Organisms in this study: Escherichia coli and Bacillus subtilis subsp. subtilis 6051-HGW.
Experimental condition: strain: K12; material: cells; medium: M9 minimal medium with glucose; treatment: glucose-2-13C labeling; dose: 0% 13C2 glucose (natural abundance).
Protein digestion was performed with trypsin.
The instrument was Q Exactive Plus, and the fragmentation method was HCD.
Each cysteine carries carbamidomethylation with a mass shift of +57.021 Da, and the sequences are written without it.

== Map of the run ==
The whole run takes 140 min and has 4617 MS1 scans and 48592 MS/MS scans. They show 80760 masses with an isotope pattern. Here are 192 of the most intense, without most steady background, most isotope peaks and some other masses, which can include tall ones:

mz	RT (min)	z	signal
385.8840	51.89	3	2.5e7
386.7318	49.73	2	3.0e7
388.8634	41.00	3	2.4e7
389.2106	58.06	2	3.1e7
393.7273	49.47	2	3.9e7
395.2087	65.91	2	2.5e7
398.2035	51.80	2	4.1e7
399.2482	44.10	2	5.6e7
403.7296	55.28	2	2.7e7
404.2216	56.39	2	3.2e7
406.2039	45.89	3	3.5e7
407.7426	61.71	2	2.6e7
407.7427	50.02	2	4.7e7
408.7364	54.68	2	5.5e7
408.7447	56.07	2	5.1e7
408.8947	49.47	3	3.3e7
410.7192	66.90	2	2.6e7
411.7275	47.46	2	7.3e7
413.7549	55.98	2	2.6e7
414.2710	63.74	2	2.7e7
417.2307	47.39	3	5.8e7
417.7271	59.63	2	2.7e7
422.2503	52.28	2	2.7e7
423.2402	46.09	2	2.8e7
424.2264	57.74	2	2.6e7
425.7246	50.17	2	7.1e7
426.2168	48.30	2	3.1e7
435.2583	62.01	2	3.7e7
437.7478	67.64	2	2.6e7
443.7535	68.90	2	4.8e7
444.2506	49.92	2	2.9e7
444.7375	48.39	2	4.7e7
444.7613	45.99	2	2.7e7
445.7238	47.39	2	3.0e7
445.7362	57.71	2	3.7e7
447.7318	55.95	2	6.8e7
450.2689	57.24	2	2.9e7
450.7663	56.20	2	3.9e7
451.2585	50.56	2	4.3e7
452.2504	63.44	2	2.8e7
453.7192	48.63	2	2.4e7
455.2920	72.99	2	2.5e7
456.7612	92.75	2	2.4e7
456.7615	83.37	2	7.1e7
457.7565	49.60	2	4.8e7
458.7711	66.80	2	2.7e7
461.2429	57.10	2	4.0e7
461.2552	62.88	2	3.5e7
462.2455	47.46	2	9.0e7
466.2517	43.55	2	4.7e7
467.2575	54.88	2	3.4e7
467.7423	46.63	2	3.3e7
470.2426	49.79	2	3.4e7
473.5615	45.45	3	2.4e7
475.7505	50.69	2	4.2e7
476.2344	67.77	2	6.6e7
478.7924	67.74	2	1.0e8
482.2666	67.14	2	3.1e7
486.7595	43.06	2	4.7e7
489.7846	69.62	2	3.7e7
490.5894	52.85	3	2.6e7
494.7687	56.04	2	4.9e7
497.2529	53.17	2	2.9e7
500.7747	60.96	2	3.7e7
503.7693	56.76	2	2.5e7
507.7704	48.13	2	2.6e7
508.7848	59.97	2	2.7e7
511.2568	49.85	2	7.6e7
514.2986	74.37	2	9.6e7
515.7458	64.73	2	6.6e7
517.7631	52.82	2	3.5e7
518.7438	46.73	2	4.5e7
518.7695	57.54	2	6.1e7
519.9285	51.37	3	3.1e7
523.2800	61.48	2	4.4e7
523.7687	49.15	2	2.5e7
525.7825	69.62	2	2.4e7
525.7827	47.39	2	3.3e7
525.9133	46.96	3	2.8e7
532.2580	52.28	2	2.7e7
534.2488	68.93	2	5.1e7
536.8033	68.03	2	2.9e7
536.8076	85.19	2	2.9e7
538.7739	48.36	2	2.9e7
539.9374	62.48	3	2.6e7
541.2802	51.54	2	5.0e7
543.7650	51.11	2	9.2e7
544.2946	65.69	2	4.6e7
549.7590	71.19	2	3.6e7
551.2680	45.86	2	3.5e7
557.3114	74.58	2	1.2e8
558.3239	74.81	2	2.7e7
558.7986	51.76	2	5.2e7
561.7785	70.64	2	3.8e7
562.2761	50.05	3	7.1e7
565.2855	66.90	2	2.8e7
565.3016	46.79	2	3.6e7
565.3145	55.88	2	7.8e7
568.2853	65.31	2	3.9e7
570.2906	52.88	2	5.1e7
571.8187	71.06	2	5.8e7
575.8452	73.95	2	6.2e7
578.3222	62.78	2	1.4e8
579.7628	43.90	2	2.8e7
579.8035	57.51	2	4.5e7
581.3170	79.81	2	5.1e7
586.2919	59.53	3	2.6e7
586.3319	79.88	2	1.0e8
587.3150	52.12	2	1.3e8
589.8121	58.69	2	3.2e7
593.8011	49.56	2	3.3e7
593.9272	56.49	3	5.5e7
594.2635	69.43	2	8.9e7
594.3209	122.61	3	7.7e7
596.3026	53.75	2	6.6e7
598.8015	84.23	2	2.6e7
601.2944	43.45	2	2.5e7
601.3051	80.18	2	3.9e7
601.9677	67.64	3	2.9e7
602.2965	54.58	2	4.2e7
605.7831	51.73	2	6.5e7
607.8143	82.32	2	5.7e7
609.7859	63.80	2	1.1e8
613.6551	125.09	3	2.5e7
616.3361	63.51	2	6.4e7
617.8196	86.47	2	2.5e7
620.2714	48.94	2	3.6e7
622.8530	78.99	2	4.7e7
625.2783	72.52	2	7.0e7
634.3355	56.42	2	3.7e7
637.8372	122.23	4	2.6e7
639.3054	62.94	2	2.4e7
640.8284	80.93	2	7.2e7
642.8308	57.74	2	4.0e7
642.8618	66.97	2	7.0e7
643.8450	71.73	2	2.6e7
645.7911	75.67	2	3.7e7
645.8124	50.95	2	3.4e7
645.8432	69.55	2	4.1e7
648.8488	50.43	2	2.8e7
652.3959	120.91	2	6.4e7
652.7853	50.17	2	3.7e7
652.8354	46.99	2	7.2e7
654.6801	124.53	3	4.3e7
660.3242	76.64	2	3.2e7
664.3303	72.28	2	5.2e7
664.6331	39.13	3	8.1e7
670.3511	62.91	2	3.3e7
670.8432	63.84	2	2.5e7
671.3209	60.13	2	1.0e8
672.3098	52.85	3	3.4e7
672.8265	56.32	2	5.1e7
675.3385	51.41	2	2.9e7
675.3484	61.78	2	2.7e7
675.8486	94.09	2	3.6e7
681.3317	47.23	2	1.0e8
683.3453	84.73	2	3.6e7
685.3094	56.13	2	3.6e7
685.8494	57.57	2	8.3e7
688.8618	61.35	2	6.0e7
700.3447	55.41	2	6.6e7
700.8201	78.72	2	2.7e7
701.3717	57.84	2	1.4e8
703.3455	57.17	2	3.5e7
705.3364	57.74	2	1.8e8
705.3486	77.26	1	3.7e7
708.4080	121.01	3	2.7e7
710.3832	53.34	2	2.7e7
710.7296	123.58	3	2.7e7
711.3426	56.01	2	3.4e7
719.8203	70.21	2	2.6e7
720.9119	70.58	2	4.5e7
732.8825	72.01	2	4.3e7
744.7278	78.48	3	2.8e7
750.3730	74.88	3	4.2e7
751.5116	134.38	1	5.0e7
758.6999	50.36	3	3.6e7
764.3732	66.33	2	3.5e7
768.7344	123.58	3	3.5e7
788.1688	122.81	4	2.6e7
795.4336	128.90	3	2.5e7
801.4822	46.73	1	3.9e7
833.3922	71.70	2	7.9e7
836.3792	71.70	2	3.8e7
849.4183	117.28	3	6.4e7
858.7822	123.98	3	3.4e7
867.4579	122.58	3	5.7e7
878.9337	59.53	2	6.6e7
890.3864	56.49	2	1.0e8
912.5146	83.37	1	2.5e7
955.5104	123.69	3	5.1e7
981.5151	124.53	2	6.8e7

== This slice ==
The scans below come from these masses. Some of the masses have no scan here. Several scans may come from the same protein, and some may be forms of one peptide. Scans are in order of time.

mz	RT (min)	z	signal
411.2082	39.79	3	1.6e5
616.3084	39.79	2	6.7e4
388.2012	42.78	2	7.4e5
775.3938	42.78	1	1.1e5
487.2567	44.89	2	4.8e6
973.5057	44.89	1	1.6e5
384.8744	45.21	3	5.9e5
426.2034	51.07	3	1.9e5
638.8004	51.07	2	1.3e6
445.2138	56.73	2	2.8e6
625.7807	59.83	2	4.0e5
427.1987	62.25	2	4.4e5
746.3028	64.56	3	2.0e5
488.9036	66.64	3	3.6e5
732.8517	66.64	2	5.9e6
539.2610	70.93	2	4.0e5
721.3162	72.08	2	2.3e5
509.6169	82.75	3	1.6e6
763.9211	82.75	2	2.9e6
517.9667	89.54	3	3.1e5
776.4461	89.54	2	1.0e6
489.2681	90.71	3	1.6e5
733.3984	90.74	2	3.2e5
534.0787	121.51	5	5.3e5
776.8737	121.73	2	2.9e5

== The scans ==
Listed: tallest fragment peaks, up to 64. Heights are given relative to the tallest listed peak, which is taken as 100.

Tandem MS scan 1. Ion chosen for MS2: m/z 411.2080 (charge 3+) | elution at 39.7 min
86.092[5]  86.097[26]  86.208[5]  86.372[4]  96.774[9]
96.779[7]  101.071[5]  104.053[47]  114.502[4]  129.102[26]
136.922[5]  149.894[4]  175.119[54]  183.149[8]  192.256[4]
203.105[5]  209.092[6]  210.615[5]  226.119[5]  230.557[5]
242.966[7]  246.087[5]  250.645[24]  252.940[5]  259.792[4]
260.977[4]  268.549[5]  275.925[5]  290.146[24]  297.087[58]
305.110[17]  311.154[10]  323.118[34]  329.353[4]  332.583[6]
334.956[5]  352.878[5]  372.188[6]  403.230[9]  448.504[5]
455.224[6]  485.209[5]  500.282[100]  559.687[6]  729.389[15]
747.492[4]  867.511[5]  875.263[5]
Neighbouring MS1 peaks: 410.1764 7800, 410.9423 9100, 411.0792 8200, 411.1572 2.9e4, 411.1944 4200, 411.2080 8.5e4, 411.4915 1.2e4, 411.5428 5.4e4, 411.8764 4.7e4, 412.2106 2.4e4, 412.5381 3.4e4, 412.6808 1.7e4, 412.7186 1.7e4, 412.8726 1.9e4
Putative peptide: MNKETQPIDR (0.99)
Protein: Protein YciN (yciN, P0AB63)
Matched peaks: 175.119 [y1], 290.146 [y2], 403.230 [y3], 500.282 [y4], 250.645 [y4^2+], 729.389 [y6], 246.087 [b2], 226.119 [internal QP], 372.188 [internal NKE], 86.097 [imm L/I], 101.071 [imm Q], 104.053 [imm M]

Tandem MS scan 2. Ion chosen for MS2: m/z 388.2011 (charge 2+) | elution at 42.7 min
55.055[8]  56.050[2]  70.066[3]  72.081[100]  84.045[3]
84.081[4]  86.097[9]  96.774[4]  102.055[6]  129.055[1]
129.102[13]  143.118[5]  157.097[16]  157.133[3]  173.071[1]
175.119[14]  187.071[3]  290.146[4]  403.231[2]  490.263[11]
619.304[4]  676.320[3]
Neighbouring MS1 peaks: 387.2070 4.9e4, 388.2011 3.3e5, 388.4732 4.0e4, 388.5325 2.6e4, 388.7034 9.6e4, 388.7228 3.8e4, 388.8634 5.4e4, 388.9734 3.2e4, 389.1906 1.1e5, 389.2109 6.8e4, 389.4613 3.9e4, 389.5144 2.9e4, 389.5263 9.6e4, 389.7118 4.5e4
Putative peptide: VGESLDR (0.99)
Protein: Outer membrane protein assembly factor BamA (bamA, P0A942)
Matched peaks: 175.119 [y1], 290.146 [y2], 403.231 [y3], 490.263 [y4], 619.304 [y5], 676.320 [y6], 157.097 [b2], 129.102 [a2], 187.071 [internal GE], 72.081 [imm V], 84.045 [imm E-H2O], 86.097 [imm L/I], 102.055 [imm E]

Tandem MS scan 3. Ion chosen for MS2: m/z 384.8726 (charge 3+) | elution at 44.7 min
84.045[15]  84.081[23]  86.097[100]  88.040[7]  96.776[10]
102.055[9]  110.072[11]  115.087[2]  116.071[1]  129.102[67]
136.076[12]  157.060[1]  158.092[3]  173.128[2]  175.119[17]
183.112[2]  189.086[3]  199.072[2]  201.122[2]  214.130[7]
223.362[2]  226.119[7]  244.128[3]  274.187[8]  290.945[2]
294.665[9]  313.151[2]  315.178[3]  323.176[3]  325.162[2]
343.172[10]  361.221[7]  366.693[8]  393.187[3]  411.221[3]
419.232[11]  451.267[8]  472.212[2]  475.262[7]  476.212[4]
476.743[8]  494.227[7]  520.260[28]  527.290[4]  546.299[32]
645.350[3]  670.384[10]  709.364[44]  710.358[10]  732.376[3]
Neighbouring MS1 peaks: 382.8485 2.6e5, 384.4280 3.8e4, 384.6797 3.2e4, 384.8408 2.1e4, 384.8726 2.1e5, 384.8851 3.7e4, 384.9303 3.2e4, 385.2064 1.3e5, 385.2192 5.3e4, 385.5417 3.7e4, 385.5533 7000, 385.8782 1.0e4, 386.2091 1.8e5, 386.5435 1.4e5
Putative peptide: ISDKYANSVR (0.99)
Protein: Outer membrane protein assembly factor BamA (bamA, P0A942)
Matched peaks: 175.119 [y1], 274.187 [y2], 361.221 [y3], 475.262 [y4], 546.299 [y5], 709.364 [y6], 419.232 [y7^2+], 476.743 [y8^2+], 520.260 [y9^2+], 201.122 [b2], 158.092 [y1-NH3], 183.112 [b2-H2O], 173.128 [a2], 244.128 [internal DK], 494.227 [internal SDKY], 84.081 [imm K-NH3], 86.097 [imm L/I], 88.040 [imm D], 136.076 [imm Y]

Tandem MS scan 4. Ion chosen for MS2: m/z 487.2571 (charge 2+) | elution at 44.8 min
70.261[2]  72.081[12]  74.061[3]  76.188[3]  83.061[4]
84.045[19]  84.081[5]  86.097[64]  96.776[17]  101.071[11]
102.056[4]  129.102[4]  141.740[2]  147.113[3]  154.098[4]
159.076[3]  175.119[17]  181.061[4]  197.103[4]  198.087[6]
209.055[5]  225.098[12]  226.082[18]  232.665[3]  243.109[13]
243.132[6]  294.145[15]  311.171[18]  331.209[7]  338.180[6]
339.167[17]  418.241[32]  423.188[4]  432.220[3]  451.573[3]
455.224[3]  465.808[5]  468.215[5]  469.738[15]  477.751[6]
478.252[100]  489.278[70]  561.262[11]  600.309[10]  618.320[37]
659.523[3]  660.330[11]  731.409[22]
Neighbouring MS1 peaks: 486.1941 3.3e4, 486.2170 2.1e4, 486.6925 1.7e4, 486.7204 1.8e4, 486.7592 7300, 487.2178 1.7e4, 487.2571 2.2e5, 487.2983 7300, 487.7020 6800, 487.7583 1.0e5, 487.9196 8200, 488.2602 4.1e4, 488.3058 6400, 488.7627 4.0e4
Putative peptide: QNLEASGVR (0.99)
Protein: Outer membrane protein assembly factor BamA (bamA, P0A942)
Matched peaks: 175.119 [y1], 331.209 [y3], 418.241 [y4], 489.278 [y5], 618.320 [y6], 731.409 [y7], 243.109 [b2], 600.309 [y6-H2O], 225.098 [b2-H2O], 226.082 [b2-NH3], 338.180 [b3-H2O], 339.167 [b3-NH3], 101.071 [a1], 478.252 [prec-H2O^2+], 159.076 [internal AS], 243.132 [internal LE], 72.081 [imm V], 84.045 [imm E-H2O], 86.097 [imm L/I], 102.056 [imm E]

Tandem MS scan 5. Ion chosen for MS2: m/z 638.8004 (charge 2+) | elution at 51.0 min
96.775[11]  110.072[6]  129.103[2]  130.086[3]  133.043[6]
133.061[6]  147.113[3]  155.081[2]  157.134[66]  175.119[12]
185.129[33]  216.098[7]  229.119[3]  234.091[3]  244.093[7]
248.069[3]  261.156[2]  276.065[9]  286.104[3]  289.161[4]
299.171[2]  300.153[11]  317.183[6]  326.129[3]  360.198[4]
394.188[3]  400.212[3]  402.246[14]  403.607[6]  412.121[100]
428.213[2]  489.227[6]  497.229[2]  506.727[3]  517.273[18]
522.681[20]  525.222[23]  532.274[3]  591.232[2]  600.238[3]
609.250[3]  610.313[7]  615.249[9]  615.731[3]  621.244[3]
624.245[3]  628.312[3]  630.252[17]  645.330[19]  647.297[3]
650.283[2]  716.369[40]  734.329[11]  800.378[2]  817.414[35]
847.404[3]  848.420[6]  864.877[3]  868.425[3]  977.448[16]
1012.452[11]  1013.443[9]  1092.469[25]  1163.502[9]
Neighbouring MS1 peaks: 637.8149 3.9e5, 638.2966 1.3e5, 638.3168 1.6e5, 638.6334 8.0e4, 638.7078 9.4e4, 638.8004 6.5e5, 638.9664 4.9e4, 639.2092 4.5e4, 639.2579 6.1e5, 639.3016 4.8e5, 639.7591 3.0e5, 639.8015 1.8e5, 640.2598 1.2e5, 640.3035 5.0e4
Putative peptide: LADCTAQDLNR (0.99)
Protein: DNA topoisomerase 4 subunit B (parE, P20083)
Matched peaks: 175.119 [y1], 289.161 [y2], 402.246 [y3], 517.273 [y4], 645.330 [y5], 716.369 [y6], 817.414 [y7], 977.448 [y8], 489.227 [y8^2+], 1092.469 [y9], 1163.502 [y10], 185.129 [b2], 300.153 [b3], 157.134 [a2], 216.098 [internal QD-CO], 229.119 [internal DL], 244.093 [internal QD], 248.069 [internal DC-CO], 276.065 [internal DC], 428.213 [internal AQDL], 133.043 [imm C(cam)]

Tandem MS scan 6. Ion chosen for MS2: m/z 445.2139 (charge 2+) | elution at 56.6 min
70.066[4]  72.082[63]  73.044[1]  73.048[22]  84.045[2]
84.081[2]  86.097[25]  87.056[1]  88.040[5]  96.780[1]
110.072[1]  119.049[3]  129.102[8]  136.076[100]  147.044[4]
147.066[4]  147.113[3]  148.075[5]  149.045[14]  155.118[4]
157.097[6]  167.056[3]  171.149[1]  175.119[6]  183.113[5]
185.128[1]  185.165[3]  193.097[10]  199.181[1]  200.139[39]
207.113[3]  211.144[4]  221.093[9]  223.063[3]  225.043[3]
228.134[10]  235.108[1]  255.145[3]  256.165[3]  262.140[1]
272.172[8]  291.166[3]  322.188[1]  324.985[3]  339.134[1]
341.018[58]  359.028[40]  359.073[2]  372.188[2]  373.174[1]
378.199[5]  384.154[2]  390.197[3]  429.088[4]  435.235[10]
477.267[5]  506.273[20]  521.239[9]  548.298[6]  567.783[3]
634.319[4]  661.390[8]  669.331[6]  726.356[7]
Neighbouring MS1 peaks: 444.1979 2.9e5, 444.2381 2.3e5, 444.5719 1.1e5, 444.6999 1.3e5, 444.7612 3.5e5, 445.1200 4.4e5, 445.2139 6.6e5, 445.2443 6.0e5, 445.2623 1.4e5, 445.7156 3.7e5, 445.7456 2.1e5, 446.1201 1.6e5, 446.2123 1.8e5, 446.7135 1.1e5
Putative peptide: YGYAYPR (0.99)
Protein: Outer membrane protein assembly factor BamA (bamA, P0A942)
Matched peaks: 175.119 [y1], 272.172 [y2], 435.235 [y3], 506.273 [y4], 669.331 [y5], 726.356 [y6], 221.093 [b2], 384.154 [b3], 255.145 [y2-NH3], 193.097 [a2], 70.066 [imm P], 136.076 [imm Y]
Probably co-isolated: VGVIMQDK (2+, m/z 445.24): 147.113 [y1], 157.097 [b2], 256.165 [b3], 262.140 [y2], 390.197 [y3], 521.239 [y4], 634.319 [y5]

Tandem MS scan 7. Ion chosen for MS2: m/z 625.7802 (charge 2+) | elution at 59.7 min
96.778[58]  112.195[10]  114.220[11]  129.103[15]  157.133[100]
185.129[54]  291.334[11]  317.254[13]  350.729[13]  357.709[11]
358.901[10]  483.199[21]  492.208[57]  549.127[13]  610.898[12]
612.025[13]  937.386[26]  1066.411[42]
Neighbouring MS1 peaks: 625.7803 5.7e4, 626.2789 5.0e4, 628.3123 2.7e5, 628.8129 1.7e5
Putative peptide: unknown

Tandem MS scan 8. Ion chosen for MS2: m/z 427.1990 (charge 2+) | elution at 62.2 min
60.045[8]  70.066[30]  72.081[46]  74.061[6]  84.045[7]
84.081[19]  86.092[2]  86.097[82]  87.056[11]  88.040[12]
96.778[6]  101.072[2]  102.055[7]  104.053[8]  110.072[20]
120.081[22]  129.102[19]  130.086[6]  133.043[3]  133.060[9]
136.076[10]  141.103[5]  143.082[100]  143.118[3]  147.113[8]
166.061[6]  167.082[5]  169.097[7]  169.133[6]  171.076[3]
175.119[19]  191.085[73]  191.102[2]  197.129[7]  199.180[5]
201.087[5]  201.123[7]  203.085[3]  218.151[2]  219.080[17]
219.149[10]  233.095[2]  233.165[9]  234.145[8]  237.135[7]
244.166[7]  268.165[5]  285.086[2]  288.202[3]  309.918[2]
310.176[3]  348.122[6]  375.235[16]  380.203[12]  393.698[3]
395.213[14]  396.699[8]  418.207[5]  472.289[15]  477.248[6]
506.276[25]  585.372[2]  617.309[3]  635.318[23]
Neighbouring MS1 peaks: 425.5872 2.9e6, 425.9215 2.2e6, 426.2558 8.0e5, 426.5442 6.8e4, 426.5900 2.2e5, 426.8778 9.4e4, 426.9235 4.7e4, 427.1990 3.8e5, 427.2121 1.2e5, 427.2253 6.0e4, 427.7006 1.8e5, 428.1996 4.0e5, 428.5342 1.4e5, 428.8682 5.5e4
Putative peptide: SMEMSLR (0.99)
Protein: Queuine tRNA-ribosyltransferase (tgt, P0A849)
Matched peaks: 175.119 [y1], 288.202 [y2], 375.235 [y3], 506.276 [y4], 635.318 [y5], 219.080 [b2], 348.122 [b3], 617.309 [y5-H2O], 60.045 [a1], 191.085 [a2], 84.045 [imm E-H2O], 86.097 [imm L/I], 102.055 [imm E], 104.053 [imm M]

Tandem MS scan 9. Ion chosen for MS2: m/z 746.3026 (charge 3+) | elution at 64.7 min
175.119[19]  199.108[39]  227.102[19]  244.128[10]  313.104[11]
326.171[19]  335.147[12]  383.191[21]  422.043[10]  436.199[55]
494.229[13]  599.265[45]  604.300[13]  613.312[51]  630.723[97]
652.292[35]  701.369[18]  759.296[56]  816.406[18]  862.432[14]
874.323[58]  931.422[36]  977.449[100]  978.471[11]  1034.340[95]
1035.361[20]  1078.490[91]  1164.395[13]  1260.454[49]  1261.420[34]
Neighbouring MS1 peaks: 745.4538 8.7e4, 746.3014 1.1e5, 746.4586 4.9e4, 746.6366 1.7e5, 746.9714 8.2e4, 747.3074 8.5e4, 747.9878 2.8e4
Putative peptide: YKSDTGPLDPECDCYTCR (0.99)
Protein: Queuine tRNA-ribosyltransferase (tgt, P0A849)
Matched peaks: 175.119 [y1], 335.147 [y2], 436.199 [y3], 599.265 [y4], 759.296 [y5], 874.323 [y6], 1034.340 [y7], 1260.454 [y9], 630.723 [y9^2+], 494.229 [b4], 652.292 [b6], 862.432 [b8], 977.449 [b9], 199.108 [internal PE-CO], 227.102 [internal PE], 326.171 [internal PLD], 383.191 [internal GPLD]

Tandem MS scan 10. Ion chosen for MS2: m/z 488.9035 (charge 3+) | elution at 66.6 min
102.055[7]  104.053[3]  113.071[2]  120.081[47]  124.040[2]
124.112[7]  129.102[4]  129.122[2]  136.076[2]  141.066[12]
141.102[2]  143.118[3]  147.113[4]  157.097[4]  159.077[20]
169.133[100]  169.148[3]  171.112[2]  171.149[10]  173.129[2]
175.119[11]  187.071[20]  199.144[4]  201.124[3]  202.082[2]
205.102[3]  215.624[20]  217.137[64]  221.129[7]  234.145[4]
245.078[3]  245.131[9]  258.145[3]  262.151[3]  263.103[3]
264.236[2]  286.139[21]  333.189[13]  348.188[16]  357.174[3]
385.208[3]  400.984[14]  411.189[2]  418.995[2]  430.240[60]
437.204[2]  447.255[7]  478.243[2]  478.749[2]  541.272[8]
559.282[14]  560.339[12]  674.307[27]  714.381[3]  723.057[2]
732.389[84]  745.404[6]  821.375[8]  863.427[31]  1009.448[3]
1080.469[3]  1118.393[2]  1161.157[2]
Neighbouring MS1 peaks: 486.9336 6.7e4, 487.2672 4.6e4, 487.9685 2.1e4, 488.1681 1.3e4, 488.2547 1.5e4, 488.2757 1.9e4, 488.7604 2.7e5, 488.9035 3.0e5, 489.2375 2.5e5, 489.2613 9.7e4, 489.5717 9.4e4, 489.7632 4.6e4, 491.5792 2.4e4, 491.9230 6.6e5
Putative peptide: GEVVASTFDEPASR (0.99)
Protein: Transcription termination factor Rho (rho, P0AG32)
Matched peaks: 175.119 [y1], 262.151 [y2], 333.189 [y3], 430.240 [y4], 215.624 [y4^2+], 559.282 [y5], 674.307 [y6], 821.375 [y7], 411.189 [y7^2+], 1009.448 [y9], 187.071 [b2], 286.139 [b3], 385.208 [b4], 541.272 [y5-H2O], 159.077 [a2], 258.145 [a3], 102.055 [imm E], 120.081 [imm F]

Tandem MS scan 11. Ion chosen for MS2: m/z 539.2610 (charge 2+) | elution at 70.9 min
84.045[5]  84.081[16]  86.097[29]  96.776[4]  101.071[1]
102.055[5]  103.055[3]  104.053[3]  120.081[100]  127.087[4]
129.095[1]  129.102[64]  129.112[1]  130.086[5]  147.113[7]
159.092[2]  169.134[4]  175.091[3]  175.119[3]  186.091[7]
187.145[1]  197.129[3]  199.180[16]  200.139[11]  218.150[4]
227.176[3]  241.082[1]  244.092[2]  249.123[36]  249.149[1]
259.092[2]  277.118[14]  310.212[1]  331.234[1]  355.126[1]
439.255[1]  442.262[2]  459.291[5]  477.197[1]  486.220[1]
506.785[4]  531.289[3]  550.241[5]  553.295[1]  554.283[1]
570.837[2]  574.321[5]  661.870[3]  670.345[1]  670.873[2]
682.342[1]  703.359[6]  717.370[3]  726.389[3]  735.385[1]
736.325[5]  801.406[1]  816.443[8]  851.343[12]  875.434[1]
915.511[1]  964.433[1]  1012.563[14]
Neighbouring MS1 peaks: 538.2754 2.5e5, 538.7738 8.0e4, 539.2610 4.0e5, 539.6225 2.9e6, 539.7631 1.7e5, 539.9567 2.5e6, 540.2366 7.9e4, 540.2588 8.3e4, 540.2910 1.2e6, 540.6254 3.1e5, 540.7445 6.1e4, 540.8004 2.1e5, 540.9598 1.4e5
Putative peptide: LIDWCQSR (0.99)
Protein: Nicotinamidase (pncA, P21369)
Matched peaks: 175.119 [y1], 550.241 [y4], 736.325 [y5], 851.343 [y6], 964.433 [y7], 227.176 [b2], 199.180 [a2], 84.045 [imm Q-NH3], 86.097 [imm L/I], 101.071 [imm Q], 129.112 [imm R], 159.092 [imm W]
Probably co-isolated: FEEAKPVLEDQLAK (3+, m/z 539.62): 147.113 [y1], 218.150 [y2], 277.118 [b2], 331.234 [y3], 459.291 [y4], 477.197 [b4], 574.321 [y5], 703.359 [y6], 816.443 [y7], 915.511 [y8], 1012.563 [y9]

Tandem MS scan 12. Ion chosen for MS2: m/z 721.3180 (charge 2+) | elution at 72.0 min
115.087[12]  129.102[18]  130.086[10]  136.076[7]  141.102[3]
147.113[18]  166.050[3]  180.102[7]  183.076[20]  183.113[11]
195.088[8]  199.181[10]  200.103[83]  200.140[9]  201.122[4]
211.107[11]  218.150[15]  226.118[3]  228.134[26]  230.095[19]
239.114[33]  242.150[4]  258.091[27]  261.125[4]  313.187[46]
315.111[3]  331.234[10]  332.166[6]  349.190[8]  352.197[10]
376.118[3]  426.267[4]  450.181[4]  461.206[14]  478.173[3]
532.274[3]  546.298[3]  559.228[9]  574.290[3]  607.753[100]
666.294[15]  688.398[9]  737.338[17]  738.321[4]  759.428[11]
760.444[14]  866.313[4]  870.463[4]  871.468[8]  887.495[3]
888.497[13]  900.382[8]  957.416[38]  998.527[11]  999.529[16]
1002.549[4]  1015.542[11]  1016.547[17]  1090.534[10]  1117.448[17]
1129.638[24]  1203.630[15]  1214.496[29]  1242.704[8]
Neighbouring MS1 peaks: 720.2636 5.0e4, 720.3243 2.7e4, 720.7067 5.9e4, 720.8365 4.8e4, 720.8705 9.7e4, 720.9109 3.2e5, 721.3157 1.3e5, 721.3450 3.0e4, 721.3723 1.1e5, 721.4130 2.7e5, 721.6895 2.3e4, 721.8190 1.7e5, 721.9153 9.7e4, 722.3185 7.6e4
Putative peptide: INPCGYAGMEMAK (0.99)
Protein: Octanoyltransferase (lipB, P60721)
Matched peaks: 147.113 [y1], 218.150 [y2], 349.190 [y3], 666.294 [y6], 737.338 [y7], 957.416 [y9], 1117.448 [y10], 559.228 [y10^2+], 1214.496 [y11], 607.753 [y11^2+], 228.134 [b2], 129.102 [y1-H2O], 130.086 [y1-NH3], 201.122 [y2-NH3], 332.166 [y3-NH3], 461.206 [y4-NH3], 211.107 [b2-NH3], 200.140 [a2], 315.111 [internal PCG], 478.173 [internal PCGY], 136.076 [imm Y]
Probably co-isolated: AQIIQQAGNSVLAK (2+, m/z 720.91): 200.103 [b2], 313.187 [b3], 331.234 [y3], 688.398 [y7], 887.495 [y9]

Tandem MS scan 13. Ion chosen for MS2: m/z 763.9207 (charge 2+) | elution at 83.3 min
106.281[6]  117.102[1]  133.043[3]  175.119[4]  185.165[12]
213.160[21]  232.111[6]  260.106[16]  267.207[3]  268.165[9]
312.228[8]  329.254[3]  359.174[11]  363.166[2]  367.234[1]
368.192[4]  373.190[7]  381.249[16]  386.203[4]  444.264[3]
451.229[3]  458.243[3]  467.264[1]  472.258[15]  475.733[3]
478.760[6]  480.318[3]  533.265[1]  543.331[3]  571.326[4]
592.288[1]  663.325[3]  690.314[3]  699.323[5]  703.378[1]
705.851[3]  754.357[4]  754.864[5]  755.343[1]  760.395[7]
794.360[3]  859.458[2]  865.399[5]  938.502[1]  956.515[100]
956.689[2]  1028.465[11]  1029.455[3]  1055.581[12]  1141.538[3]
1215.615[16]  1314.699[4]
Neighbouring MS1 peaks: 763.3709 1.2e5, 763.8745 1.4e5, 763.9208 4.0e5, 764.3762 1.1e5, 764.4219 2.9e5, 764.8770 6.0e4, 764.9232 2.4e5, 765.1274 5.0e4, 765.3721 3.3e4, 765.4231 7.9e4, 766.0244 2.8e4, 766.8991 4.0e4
Putative peptide: VLVCVPVGATQVER (0.99)
Protein: Cell shape-determining protein MreB (mreB, P0A9X4)
Matched peaks: 175.119 [y1], 703.378 [y6], 760.395 [y7], 859.458 [y8], 956.515 [y9], 478.760 [y9^2+], 1055.581 [y10], 1215.615 [y11], 213.160 [b2], 312.228 [b3], 472.258 [b4], 571.326 [b5], 386.203 [y3-NH3], 938.502 [y9-H2O], 185.165 [a2], 444.264 [a4], 543.331 [a5], 232.111 [internal VC-CO], 260.106 [internal VC], 359.174 [internal VCV], 373.190 [internal LVC], 133.043 [imm C(cam)]

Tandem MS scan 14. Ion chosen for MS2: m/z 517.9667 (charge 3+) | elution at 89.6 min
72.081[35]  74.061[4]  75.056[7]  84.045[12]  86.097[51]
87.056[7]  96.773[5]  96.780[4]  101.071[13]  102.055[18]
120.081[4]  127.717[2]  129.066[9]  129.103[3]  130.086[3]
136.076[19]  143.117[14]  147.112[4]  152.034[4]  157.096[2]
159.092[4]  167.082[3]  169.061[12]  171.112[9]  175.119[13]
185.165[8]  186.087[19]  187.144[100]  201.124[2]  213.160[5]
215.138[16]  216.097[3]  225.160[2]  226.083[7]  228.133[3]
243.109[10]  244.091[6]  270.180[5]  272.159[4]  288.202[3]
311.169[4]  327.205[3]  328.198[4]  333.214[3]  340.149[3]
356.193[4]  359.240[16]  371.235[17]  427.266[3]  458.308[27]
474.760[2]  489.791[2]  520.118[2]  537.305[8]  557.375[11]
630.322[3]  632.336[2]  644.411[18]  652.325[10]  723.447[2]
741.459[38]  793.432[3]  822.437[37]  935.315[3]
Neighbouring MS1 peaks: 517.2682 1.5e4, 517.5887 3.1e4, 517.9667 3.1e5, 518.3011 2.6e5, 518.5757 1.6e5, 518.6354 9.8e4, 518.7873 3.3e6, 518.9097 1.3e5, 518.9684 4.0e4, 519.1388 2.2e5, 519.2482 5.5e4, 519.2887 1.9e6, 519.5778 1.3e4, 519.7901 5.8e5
Putative peptide: GQGIVLNEPSVVAIR (0.99)
Protein: Cell shape-determining protein MreB (mreB, P0A9X4)
Matched peaks: 175.119 [y1], 288.202 [y2], 359.240 [y3], 458.308 [y4], 557.375 [y5], 644.411 [y6], 741.459 [y7], 371.235 [y7^2+], 186.087 [b2], 243.109 [b3], 356.193 [b4], 723.447 [y7-H2O], 169.061 [b2-NH3], 226.083 [b3-NH3], 328.198 [a4], 143.117 [internal GI-CO], 171.112 [internal GI], 185.165 [internal IV-CO], 213.160 [internal IV], 216.097 [internal NE-CO], 228.133 [internal LN], 244.091 [internal NE], 270.180 [internal GIV], 327.205 [internal VLN], 72.081 [imm V], 84.045 [imm E-H2O], 86.097 [imm L/I], 87.056 [imm N], 101.071 [imm Q], 102.055 [imm E]
Probably co-isolated: TLGLDGFSVK (2+, m/z 518.79): 147.112 [y1], 215.138 [b2], 272.159 [b3], 333.214 [y3], 537.305 [y5], 652.325 [y6], 822.437 [y8]

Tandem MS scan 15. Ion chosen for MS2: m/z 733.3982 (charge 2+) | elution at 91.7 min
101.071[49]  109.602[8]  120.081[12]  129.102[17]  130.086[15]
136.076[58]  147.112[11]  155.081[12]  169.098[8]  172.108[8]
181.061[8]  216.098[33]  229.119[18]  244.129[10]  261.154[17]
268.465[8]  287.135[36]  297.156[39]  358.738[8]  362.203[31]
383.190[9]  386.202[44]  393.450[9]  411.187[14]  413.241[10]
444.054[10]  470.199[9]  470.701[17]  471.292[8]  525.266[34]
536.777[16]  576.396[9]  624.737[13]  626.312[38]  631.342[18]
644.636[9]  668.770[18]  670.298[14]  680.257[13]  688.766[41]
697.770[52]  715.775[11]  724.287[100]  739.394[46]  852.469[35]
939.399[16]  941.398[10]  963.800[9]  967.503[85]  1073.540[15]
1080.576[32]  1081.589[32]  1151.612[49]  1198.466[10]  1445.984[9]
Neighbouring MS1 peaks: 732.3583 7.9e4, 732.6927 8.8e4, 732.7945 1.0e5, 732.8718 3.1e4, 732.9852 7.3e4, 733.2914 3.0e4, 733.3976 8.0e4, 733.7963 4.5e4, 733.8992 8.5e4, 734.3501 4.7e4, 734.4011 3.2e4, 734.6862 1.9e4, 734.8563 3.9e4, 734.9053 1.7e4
Putative peptide: VSQALDILTYTNK (0.99)
Protein: Large ribosomal subunit protein uL22 (rplV, P61177)
Matched peaks: 147.112 [y1], 261.154 [y2], 362.203 [y3], 525.266 [y4], 626.312 [y5], 739.394 [y6], 852.469 [y7], 967.503 [y8], 1080.576 [y9], 1151.612 [y10], 386.202 [b4], 129.102 [y1-H2O], 130.086 [y1-NH3], 244.129 [y2-NH3], 631.342 [y11-H2O^2+], 169.098 [b2-H2O], 297.156 [b3-H2O], 216.098 [internal SQ], 229.119 [internal LD], 287.135 [internal SQA], 101.071 [imm Q], 136.076 [imm Y], 1081.589 [y9 isotope]

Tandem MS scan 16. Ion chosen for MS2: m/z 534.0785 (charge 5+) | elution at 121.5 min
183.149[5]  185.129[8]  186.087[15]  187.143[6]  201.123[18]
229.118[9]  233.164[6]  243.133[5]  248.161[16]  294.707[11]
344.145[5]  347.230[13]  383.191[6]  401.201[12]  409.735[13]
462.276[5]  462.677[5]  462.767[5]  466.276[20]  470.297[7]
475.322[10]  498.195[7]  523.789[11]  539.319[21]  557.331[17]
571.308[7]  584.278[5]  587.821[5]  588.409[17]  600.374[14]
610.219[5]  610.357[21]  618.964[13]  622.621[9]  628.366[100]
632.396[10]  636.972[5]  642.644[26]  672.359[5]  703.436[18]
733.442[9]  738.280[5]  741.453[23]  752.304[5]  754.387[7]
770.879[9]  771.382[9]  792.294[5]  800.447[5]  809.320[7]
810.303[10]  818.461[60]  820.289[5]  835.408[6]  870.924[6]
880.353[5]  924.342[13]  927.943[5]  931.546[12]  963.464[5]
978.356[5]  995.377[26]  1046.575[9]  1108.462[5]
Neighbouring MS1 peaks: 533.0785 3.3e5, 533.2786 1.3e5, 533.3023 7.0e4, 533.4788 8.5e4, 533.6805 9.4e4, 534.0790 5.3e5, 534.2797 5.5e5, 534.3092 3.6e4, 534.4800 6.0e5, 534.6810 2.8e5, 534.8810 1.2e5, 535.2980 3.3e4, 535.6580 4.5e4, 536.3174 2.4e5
Putative peptide: KVLESAIANAEHNDGADIDDLKVTK (0.99)
Protein: Large ribosomal subunit protein uL22 (rplV, P61177)
Matched peaks: 248.161 [y2], 347.230 [y3], 475.322 [y4], 588.409 [y5], 294.707 [y5^2+], 703.436 [y6], 818.461 [y7], 409.735 [y7^2+], 931.546 [y8], 466.276 [y8^2+], 1046.575 [y9], 523.789 [y9^2+], 587.821 [y11^2+], 770.879 [y14^2+], 835.408 [y15^2+], 870.924 [y16^2+], 927.943 [y17^2+], 618.964 [y17^3+], 963.464 [y18^2+], 642.644 [y18^3+], 470.297 [b4], 557.331 [b5], 628.366 [b6], 741.453 [b7], 800.447 [y7-H2O], 539.319 [b5-H2O], 610.357 [b6-H2O], 600.374 [a6], 185.129 [internal AI], 186.087 [internal AN], 201.123 [internal VT], 229.118 [internal DI], 243.133 [internal LE], 344.145 [internal DID], 401.201 [internal LESA], 771.382 [y14^2+ isotope]

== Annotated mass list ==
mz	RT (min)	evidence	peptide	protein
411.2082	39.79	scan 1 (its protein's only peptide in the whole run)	MNKETQPIDR	yciN (rests on one peptide)
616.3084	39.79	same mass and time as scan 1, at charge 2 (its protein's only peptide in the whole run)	MNKETQPIDR	yciN (rests on one peptide)
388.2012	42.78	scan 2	VGESLDR	bamA
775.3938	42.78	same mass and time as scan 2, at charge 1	VGESLDR	bamA
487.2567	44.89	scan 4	QNLEASGVR	bamA
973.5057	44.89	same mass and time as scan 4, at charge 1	QNLEASGVR	bamA
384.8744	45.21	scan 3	ISDKYANSVR	bamA
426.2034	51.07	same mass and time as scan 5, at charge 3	LADCTAQDLNR	parE
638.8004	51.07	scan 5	LADCTAQDLNR	parE
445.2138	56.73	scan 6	YGYAYPR	bamA
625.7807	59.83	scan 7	unknown	-
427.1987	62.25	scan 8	SMEMSLR	tgt
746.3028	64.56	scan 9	YKSDTGPLDPECDCYTCR	tgt
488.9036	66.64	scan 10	GEVVASTFDEPASR	rho
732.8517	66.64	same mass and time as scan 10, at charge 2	GEVVASTFDEPASR	rho
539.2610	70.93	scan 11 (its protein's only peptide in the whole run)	LIDWCQSR	pncA (rests on one peptide)
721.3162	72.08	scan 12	INPCGYAGMEMAK	lipB
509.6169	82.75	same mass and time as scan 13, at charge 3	VLVCVPVGATQVER	mreB
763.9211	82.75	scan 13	VLVCVPVGATQVER	mreB
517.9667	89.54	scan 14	GQGIVLNEPSVVAIR	mreB
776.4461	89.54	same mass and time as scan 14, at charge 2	GQGIVLNEPSVVAIR	mreB
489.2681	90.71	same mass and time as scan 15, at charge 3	VSQALDILTYTNK	rplV
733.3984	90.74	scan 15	VSQALDILTYTNK	rplV
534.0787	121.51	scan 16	KVLESAIANAEHNDGADIDDLKVTK	rplV
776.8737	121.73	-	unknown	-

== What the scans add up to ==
- Scans 2, 3, 4 and 6: 4 peptides of Outer membrane protein assembly factor BamA (bamA, P0A942). These scans cover residues 112-127, 315-321 and 725-734 of its 810 residues.
- Scans 8 and 9: 2 peptides of Queuine tRNA-ribosyltransferase (tgt, P0A849). These scans cover residues 158-164 and 291-308 of its 375 residues.
- Scans 13 and 14: 2 peptides of Cell shape-determining protein MreB (mreB, P0A9X4). These scans cover residues 28-42 and 110-123 of its 347 residues.
- Scans 15 and 16: 2 peptides of Large ribosomal subunit protein uL22 (rplV, P61177). These scans cover residues 29-41 and 49-73 of its 110 residues.